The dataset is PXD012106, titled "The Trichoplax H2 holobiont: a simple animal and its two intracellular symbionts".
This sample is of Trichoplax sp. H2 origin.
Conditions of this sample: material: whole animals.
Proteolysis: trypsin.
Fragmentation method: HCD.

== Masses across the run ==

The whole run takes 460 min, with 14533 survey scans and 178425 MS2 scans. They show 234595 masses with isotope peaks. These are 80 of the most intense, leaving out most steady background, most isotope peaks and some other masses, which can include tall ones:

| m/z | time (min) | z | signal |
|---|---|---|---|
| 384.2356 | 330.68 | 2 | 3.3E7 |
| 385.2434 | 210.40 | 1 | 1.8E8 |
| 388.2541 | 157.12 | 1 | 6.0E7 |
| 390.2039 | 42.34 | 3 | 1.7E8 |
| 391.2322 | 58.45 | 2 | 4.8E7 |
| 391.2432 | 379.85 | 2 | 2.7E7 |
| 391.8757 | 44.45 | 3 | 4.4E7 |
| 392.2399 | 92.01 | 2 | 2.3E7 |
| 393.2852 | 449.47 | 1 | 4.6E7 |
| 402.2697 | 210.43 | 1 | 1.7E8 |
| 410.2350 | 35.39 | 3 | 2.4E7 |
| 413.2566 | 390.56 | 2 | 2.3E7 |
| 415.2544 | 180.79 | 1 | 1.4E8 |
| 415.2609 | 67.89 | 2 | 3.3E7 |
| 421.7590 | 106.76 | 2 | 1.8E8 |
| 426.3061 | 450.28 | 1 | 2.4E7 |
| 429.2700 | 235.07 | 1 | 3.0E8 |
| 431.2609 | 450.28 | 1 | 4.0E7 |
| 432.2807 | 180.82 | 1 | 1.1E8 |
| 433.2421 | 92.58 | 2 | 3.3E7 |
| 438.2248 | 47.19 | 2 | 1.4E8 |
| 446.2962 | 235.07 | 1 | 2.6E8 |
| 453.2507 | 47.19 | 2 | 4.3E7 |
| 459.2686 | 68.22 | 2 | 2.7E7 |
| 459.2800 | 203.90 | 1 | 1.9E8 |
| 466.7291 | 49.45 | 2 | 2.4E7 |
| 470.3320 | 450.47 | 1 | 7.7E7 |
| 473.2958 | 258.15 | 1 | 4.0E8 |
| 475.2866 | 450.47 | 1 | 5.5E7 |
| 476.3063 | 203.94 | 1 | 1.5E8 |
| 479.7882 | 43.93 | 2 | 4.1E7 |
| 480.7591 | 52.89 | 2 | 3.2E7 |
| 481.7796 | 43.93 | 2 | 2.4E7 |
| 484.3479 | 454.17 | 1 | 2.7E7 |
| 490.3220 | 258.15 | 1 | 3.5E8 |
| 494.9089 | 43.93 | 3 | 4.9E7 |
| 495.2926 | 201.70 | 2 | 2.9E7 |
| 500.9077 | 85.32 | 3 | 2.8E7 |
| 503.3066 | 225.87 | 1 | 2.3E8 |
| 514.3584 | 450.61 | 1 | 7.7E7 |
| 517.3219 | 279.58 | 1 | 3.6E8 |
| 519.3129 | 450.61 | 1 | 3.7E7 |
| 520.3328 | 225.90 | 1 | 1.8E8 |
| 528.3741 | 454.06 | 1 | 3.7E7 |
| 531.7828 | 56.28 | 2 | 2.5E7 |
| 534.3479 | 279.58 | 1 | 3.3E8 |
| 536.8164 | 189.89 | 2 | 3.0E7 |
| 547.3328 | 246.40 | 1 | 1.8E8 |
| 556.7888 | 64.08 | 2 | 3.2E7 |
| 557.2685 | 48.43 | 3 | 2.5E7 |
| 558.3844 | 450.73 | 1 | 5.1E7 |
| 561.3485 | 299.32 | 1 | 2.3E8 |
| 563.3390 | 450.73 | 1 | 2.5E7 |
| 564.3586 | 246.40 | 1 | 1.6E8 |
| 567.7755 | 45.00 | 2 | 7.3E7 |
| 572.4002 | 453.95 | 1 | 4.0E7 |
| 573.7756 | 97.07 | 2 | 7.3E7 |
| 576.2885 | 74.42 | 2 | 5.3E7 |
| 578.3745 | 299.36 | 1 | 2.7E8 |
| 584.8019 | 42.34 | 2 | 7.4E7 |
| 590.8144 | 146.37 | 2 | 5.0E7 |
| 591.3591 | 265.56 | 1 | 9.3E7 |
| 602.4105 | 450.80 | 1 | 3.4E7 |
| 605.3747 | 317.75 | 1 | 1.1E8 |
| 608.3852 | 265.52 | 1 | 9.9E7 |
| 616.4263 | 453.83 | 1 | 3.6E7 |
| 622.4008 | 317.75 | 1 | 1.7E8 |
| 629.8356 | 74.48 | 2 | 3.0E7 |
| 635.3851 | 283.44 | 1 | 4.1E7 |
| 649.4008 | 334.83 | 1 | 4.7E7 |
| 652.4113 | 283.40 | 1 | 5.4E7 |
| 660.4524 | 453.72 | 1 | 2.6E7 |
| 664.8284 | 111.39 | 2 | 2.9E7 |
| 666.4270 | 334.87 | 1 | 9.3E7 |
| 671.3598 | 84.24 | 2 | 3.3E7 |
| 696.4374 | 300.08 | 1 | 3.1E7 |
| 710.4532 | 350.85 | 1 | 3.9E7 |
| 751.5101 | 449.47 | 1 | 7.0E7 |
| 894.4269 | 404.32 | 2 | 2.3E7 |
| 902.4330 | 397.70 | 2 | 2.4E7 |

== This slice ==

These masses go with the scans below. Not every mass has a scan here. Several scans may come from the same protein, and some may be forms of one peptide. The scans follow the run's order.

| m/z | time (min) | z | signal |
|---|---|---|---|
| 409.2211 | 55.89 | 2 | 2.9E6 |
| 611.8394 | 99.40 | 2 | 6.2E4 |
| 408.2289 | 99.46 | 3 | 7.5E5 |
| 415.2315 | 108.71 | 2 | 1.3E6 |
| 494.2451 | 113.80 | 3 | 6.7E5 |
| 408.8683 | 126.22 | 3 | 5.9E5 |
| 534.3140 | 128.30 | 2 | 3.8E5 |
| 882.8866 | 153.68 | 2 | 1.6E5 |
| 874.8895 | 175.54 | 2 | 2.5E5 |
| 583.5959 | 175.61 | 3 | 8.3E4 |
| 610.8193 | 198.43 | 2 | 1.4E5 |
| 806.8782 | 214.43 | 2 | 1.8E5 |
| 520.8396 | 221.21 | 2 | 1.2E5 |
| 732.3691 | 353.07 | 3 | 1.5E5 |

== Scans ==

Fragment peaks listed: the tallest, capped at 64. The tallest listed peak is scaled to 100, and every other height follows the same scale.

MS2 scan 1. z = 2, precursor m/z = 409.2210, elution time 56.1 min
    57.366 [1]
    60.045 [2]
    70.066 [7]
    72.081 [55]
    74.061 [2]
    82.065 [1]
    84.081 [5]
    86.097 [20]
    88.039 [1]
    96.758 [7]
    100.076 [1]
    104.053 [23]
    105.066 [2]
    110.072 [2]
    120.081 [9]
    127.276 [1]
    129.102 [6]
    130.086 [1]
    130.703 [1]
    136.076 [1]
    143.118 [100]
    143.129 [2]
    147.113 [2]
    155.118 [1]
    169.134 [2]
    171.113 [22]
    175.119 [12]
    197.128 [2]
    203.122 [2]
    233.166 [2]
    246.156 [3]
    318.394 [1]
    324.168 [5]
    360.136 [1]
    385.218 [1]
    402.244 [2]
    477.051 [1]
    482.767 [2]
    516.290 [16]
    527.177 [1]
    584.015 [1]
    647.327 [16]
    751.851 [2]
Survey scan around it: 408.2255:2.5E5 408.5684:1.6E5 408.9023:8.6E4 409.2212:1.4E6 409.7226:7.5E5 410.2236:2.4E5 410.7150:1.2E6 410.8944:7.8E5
Possible sequences: {"AVMNNIR": "80%"}
Peaks accounted for:
143.118  a2
72.081  V immonium
104.053  M immonium
171.113  b2
86.097  L/I immonium
647.327  y5
516.290  y4
175.119  y1
324.168  y5++
402.244  y3
385.218  y3-NH3

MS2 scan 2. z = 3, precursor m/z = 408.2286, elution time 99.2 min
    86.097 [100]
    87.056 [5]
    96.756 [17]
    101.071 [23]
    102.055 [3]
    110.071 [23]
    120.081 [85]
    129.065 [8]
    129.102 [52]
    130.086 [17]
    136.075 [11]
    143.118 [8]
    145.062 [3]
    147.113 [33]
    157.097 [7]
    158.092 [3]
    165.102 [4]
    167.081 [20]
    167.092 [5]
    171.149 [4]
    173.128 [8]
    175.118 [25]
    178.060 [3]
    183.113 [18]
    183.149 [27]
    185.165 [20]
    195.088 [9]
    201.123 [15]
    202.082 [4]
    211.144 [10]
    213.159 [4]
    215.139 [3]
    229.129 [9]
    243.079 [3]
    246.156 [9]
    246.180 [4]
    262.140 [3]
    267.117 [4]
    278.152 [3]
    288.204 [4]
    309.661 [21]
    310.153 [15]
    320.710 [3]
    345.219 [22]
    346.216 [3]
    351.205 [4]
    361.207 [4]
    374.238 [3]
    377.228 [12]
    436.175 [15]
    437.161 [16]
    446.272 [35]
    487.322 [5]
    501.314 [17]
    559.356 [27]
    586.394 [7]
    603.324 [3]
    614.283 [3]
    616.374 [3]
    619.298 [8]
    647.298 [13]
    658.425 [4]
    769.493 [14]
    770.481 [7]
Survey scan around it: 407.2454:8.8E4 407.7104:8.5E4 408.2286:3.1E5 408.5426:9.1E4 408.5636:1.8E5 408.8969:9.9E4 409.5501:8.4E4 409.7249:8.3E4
Possible sequences: {"QMGHPIITVAR": "99%"}
Peaks accounted for:
86.097  L/I immonium
446.272  y4
559.356  y5
175.118  y1
101.071  a1
110.071  H immonium
437.161  b4-NH3
436.175  b4-H2O
769.493  y7
647.298  b6-NH3
246.156  y2
229.129  y2-NH3
267.117  b5-H2O++
158.092  y1-NH3
243.079  b2-NH3

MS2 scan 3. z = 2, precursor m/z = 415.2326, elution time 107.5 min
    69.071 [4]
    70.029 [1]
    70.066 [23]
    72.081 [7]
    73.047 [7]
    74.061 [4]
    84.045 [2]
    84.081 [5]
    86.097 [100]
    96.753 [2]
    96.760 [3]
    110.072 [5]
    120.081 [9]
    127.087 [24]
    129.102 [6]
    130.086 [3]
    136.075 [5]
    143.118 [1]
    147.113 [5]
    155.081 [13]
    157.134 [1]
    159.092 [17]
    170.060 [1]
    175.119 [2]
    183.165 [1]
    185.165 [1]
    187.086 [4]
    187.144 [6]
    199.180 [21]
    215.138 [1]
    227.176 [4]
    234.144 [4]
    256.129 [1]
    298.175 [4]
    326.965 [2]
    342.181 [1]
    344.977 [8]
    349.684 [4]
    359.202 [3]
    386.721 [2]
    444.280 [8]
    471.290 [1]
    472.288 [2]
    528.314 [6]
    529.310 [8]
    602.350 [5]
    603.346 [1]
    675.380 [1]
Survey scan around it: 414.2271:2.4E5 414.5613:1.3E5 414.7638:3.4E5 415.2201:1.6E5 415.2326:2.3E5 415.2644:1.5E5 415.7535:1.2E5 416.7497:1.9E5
Possible sequences: {"GPFGGPGLK": "99%"}
Peaks accounted for:
86.097  L/I immonium
127.087  a2
70.066  P immonium
155.081  b2
120.081  F immonium
129.102  y1-H2O
528.314  y6
84.081  K-NH3 immonium
147.113  y1
130.086  y1-NH3
386.721  y8++
471.290  y5
675.380  y7

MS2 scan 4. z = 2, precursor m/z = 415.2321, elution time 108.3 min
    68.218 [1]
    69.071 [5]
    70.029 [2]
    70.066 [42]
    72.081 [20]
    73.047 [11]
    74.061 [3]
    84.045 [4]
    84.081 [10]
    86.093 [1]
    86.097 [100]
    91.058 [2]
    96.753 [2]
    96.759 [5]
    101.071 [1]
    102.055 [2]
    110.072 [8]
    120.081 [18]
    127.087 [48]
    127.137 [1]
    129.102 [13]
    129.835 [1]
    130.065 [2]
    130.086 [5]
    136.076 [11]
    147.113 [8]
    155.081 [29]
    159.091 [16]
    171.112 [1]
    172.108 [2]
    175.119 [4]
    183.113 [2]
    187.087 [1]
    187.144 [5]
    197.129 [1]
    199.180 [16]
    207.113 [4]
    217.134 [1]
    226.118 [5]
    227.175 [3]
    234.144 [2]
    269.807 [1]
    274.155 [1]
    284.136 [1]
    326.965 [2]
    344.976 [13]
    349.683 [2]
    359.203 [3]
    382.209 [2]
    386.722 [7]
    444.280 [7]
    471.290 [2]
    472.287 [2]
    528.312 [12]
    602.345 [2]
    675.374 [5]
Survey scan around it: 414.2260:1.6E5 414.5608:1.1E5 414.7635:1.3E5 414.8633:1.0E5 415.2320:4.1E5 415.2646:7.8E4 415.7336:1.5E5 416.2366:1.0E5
Same precursor as scan 3. The peaks in common include scan 3's b2, y1, y5, y6, y7 and y8++.
Possible sequences: {"GPFGGPGLK": "99%"}
Peaks accounted for:
86.097  L/I immonium
127.087  a2
70.066  P immonium
155.081  b2
120.081  F immonium
129.102  y1-H2O
528.312  y6
84.081  K-NH3 immonium
147.113  y1
386.722  y8++
130.086  y1-NH3
675.374  y7
471.290  y5
171.112  int GL
284.136  b3-H2O
274.155  a3

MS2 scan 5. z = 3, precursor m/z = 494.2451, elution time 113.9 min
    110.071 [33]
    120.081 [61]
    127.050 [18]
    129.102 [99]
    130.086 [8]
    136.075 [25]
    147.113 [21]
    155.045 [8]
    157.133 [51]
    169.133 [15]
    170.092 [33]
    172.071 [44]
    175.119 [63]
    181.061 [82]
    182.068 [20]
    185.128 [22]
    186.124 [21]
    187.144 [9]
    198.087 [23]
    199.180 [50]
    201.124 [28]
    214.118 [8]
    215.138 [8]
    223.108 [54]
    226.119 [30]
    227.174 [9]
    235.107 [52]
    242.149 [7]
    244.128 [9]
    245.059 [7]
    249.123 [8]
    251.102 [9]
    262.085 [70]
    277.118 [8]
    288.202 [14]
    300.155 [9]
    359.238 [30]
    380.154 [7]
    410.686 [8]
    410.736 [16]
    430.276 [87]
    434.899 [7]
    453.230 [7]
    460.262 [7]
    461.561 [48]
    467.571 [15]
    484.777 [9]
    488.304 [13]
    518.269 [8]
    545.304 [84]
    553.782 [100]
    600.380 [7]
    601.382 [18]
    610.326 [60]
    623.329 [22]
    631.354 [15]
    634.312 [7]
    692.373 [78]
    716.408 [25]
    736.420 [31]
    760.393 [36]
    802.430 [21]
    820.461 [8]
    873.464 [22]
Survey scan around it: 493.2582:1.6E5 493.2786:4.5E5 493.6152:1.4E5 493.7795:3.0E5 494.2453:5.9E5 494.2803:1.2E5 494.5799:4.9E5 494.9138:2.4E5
Possible sequences: {"NM(ox)LGNDKFDAAIR": "99%"}
Peaks accounted for:
553.782  y10++
430.276  y4
545.304  y5
692.373  y6
262.085  b2
175.119  y1
120.081  F immonium
610.326  y11++
359.238  y3
198.087  b2-CH4SO
410.736  y7++
288.202  y2
820.461  y7
245.059  b2-NH3

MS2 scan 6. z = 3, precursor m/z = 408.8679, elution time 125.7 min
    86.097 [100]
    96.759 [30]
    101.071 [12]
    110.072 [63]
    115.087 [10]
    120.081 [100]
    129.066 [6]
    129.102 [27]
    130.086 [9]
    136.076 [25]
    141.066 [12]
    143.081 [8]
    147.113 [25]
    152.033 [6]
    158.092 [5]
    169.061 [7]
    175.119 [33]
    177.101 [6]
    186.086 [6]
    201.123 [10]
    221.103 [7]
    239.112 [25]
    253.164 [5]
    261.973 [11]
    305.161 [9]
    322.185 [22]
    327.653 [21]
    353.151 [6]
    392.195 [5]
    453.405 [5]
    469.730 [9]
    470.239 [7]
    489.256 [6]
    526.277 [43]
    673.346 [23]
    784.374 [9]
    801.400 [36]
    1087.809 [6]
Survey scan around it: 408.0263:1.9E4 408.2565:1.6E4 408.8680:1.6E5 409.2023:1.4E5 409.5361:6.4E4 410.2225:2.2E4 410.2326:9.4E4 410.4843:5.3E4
Possible sequences: {"ANTHQFGFFR": "99%"}
Peaks accounted for:
120.081  F immonium
110.072  H immonium
526.277  y4
801.400  y6
175.119  y1
239.112  int TH
673.346  y5
322.185  y2
101.071  Q immonium
305.161  y2-NH3
784.374  y6-NH3
469.730  y7++
221.103  int TH-H2O
169.061  b2-NH3
186.086  b2
158.092  a2

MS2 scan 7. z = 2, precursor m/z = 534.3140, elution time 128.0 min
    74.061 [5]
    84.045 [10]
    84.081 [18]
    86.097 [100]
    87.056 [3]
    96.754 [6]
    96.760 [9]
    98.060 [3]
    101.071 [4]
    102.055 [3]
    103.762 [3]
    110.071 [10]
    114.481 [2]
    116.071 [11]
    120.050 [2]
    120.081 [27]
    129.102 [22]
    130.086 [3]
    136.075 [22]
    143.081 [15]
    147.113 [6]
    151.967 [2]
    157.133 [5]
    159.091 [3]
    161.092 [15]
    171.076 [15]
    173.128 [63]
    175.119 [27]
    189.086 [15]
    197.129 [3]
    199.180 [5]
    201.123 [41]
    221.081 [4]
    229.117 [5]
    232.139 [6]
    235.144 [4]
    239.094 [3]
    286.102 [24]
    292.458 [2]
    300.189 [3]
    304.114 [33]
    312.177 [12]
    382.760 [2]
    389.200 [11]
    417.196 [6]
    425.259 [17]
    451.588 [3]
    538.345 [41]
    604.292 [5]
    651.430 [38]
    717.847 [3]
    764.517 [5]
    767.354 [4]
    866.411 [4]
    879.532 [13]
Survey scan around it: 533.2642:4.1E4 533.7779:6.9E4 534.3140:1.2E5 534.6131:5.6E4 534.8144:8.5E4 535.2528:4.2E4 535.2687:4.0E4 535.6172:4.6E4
Possible sequences: {"STDIILIHR": "99%"}
Peaks accounted for:
86.097  L/I immonium
201.123  int DI-CO
538.345  y4
651.430  y5
304.114  b3
175.119  y1
286.102  b3-H2O
425.259  y3
171.076  b2-H2O
189.086  b2
161.092  a2
879.532  y7
312.177  y2
389.200  a4
110.071  H immonium
417.196  b4
764.517  y6
74.061  T immonium
229.117  int DI
382.760  y6++

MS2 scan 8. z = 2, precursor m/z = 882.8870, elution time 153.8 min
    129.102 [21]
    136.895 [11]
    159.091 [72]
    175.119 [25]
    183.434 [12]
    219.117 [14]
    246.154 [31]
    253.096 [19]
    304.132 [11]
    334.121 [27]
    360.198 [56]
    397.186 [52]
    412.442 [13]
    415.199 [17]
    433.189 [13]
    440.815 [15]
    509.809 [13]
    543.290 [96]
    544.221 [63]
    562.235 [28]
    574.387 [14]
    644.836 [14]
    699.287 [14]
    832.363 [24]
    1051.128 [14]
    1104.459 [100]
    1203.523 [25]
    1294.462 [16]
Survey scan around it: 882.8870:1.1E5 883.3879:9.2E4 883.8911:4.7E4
Possible sequences: {"EVWM(ox)VGSQC(cam)EPAEAR": "99%"}
Peaks accounted for:
543.290  y5
159.091  W immonium
544.221  b4-H2O
397.186  b3-H2O
246.154  y2
562.235  b4
334.121  int WM(ox)
175.119  y1
832.363  y7
415.199  b3
433.189  int VWM(ox)
304.132  int M(ox)VG

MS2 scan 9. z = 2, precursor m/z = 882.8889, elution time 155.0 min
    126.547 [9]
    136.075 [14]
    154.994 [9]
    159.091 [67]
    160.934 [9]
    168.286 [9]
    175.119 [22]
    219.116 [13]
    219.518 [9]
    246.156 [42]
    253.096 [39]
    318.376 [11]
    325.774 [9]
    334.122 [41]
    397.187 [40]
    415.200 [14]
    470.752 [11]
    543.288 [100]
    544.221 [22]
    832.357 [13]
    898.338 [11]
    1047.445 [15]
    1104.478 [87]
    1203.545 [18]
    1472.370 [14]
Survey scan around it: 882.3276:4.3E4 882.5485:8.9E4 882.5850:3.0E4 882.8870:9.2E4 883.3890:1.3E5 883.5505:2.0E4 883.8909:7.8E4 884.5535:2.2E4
The same precursor as scan 8. The peaks in common include that scan's b3, y1, y2, y5 and y7.
Possible sequences: {"EVWM(ox)VGSQC(cam)EPAEAR": "99%"}
Peaks accounted for:
543.288  y5
1104.478  y10
159.091  W immonium
246.156  y2
334.122  int WM(ox)
397.187  b3-H2O
175.119  y1
544.221  b4-H2O
1203.545  y11
1047.445  y9
415.200  b3
832.357  y7

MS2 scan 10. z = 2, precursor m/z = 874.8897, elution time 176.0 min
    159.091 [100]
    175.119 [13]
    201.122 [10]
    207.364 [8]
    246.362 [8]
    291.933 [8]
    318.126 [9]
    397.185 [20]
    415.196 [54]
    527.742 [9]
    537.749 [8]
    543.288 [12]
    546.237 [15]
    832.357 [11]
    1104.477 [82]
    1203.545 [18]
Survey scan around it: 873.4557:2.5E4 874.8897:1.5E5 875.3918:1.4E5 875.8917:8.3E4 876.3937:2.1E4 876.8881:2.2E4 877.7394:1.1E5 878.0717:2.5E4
Compared with scan 8, this peptide measures about 15.99 Da lighter. Shared peaks include that scan's b3, y1, y5 and y7. Moved by the same mass: scan 8's b4 to 546.237.
Possible sequences: {"EVWMVGSQC(cam)EPAEAR": "90%"}
Peaks accounted for:
159.091  W immonium
1104.477  y10
415.196  b3
397.185  b3-H2O
1203.545  y11
546.237  b4
175.119  y1
543.288  y5
832.357  y7
201.122  a2
318.126  int WM

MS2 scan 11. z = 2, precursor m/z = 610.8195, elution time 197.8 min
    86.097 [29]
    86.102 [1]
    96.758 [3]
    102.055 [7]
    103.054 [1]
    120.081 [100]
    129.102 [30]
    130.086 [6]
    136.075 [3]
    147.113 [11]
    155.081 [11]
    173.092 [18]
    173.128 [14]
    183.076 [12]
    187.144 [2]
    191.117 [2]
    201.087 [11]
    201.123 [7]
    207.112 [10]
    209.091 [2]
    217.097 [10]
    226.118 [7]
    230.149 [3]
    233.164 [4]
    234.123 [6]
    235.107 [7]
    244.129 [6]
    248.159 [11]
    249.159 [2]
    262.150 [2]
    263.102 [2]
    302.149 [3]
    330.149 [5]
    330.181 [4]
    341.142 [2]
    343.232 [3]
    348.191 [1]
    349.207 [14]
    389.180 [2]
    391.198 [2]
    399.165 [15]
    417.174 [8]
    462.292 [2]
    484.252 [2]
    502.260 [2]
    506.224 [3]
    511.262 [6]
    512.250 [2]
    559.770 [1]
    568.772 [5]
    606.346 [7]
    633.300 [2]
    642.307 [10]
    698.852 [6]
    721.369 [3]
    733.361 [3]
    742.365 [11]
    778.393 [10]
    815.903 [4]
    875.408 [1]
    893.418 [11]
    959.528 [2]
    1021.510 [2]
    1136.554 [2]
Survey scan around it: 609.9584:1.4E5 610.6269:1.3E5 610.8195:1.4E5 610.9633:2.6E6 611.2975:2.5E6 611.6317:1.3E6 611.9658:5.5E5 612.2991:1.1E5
Possible sequences: {"KAKDGYYFTK": "99%"}
Peaks accounted for:
120.081  F immonium
147.113  y1
893.418  y7
248.159  y2
778.393  y6
130.086  y1-NH3
511.262  y8++
230.149  y2-H2O
136.075  Y immonium
721.369  y5
502.260  y8-H2O++
1021.510  y8
875.408  y7-H2O

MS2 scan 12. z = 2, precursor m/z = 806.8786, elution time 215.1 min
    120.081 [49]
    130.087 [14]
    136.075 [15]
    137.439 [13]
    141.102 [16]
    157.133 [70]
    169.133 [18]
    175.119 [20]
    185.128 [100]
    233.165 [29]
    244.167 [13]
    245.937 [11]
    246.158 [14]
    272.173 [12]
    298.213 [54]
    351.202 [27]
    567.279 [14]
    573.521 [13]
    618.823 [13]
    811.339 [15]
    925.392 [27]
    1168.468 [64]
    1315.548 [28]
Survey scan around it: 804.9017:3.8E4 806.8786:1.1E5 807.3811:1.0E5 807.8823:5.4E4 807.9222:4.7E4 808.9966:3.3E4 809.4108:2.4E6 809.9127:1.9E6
Possible sequences: {"ALLFNENEDTDGFK": "99%"}
Peaks accounted for:
185.128  b2
157.133  a2
1168.468  y10
298.213  b3
120.081  F immonium
1315.548  y11
925.392  y8
351.202  y3
811.339  y7
567.279  y5
130.087  y1-NH3

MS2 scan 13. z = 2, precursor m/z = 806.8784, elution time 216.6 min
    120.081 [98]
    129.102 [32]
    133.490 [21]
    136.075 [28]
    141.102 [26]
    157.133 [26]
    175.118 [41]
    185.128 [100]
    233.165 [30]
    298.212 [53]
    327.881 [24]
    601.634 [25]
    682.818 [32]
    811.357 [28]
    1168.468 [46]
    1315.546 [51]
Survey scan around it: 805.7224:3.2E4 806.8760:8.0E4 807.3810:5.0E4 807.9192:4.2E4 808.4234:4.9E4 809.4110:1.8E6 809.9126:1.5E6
Same precursor as scan 12, but 2 min later. The peaks in common include scan 12's b2, b3, y10 and y11.
Possible sequences: {"ALLFNENEDTDGFK": "90%"}
Peaks accounted for:
185.128  b2
120.081  F immonium
298.212  b3
1315.546  y11
1168.468  y10
129.102  y1-H2O
157.133  a2

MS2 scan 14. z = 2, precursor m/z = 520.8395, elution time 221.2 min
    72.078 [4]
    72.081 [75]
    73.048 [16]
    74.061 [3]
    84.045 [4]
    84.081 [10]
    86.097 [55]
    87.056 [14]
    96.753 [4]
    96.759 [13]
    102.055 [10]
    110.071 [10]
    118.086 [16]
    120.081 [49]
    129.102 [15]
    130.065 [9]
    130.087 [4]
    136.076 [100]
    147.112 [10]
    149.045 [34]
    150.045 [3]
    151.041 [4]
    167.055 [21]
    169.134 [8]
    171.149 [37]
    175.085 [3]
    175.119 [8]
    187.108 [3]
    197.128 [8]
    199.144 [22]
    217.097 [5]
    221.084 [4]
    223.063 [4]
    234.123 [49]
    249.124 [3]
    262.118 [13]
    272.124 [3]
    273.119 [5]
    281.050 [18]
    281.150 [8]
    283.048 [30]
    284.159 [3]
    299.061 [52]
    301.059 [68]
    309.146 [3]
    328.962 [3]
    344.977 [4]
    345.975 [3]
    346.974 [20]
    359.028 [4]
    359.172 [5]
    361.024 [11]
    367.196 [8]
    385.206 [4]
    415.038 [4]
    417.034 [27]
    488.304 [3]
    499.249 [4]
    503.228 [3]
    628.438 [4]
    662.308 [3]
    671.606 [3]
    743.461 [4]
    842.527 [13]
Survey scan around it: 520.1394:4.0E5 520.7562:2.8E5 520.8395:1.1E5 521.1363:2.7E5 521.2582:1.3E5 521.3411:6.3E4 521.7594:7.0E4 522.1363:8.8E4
Possible sequences: {"VVVDGVLVLK": "90%"}
Peaks accounted for:
72.081  V immonium
86.097  L/I immonium
171.149  a2
199.144  b2
129.102  y1-H2O
842.527  y8
147.112  y1
84.081  K-NH3 immonium
130.087  y1-NH3
385.206  int DGVL
743.461  y7
628.438  y6
272.124  int VDG

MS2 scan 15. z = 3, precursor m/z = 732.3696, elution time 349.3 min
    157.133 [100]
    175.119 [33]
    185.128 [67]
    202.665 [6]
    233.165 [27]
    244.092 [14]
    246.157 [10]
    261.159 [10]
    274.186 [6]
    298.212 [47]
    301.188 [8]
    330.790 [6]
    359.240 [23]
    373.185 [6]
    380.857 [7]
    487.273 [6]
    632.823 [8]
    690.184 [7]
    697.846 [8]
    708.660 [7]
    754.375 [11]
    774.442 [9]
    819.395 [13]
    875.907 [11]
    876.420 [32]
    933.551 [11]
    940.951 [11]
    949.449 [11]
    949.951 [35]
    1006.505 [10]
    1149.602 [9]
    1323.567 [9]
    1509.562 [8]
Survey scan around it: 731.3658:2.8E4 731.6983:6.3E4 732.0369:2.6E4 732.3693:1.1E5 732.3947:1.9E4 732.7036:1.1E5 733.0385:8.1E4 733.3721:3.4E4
Relative to scan 12, the neutral mass is about 582.34 Da heavier. Shared peaks include that scan's b2 and b3. Shifted by that mass: scan 12's y3 to 933.551 (y8 here).
Possible sequences: {"ALLFNENEDTDGFKEIIAR": "99%"}
Peaks accounted for:
157.133  a2
185.128  b2
298.212  b3
175.119  y1
233.165  int LF-CO
359.240  y3
244.092  int NE
933.551  y8
754.375  y13++
949.449  y16++
875.907  y15++
261.159  int LF
246.157  y2
301.188  y5++

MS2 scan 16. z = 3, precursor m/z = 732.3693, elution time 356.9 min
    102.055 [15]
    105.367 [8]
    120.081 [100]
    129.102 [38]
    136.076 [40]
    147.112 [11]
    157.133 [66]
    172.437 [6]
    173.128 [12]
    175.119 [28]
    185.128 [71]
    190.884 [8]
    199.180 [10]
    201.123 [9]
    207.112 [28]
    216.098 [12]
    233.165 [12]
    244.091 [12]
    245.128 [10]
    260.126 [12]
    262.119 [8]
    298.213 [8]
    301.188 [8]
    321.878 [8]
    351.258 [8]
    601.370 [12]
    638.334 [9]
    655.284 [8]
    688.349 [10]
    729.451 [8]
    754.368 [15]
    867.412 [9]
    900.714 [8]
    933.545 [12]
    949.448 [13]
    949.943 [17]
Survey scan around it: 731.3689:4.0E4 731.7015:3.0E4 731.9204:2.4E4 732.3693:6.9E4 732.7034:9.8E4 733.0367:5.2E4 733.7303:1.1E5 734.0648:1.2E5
Same precursor as scan 15, but 8 min later. Recurring here: that scan's b2, b3, y1, y5++, y8, y13++ and y16++.
Possible sequences: {"ALLFNENEDTDGFKEIIAR": "90%"}
Peaks accounted for:
120.081  F immonium
185.128  b2
157.133  a2
175.119  y1
949.943  y16++ isotope
754.368  y13++
102.055  E immonium
949.448  y16++
244.091  int NE
601.370  y5
216.098  int NE-CO
933.545  y8
688.349  y12-H2O++
867.412  y15-NH3++
729.451  y6
298.213  b3
301.188  y5++
262.119  int FN

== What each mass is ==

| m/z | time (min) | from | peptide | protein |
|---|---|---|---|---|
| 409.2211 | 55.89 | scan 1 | AVMNNIR (uncertain) | glutamyl aminopeptidase (B3RUZ0), if the peptide is right |
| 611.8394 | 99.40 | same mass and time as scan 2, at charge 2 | QMGHPIITVAR | glutamyl aminopeptidase (B3RUZ0) |
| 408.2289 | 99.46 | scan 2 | QMGHPIITVAR | glutamyl aminopeptidase (B3RUZ0) |
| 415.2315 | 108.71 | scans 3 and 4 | GPFGGPGLK | Translation machinery-associated protein 7 homolog (B3RI68) |
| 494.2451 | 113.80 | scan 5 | NM(ox)LGNDKFDAAIR | glutamyl aminopeptidase (B3RUZ0) |
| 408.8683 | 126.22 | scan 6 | ANTHQFGFFR | glutamyl aminopeptidase (B3RUZ0) |
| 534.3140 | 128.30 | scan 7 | STDIILIHR | glutamyl aminopeptidase (B3RUZ0) |
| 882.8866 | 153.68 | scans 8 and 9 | EVWM(ox)VGSQC(cam)EPAEAR | glutamyl aminopeptidase (B3RUZ0) |
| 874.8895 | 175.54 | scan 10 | EVWMVGSQC(cam)EPAEAR | glutamyl aminopeptidase (B3RUZ0) |
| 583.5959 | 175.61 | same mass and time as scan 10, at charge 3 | EVWMVGSQC(cam)EPAEAR | glutamyl aminopeptidase (B3RUZ0) |
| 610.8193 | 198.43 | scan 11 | KAKDGYYFTK | glutamyl aminopeptidase (B3RUZ0) |
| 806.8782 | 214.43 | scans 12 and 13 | ALLFNENEDTDGFK | glutamyl aminopeptidase (B3RUZ0) |
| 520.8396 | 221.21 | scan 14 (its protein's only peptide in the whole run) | VVVDGVLVLK | Eukaryotic translation initiation factor 2A (B3RIF1) (rests on one peptide) |
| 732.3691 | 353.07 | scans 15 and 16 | ALLFNENEDTDGFKEIIAR | glutamyl aminopeptidase (B3RUZ0) |

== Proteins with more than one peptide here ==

- Scans 2, 5, 6, 7, 8, 9, 10, 11, 12, 13, 15 and 16: 8 peptides of glutamyl aminopeptidase (TRIADDRAFT_63839, B3RUZ0, Trichoplax adhaerens). These scans cover residues 12-21, 149-157, 236-250, 361-379, 482-494, 534-544 and 623-632 of its 671 residues. Scan 1 may belong here too.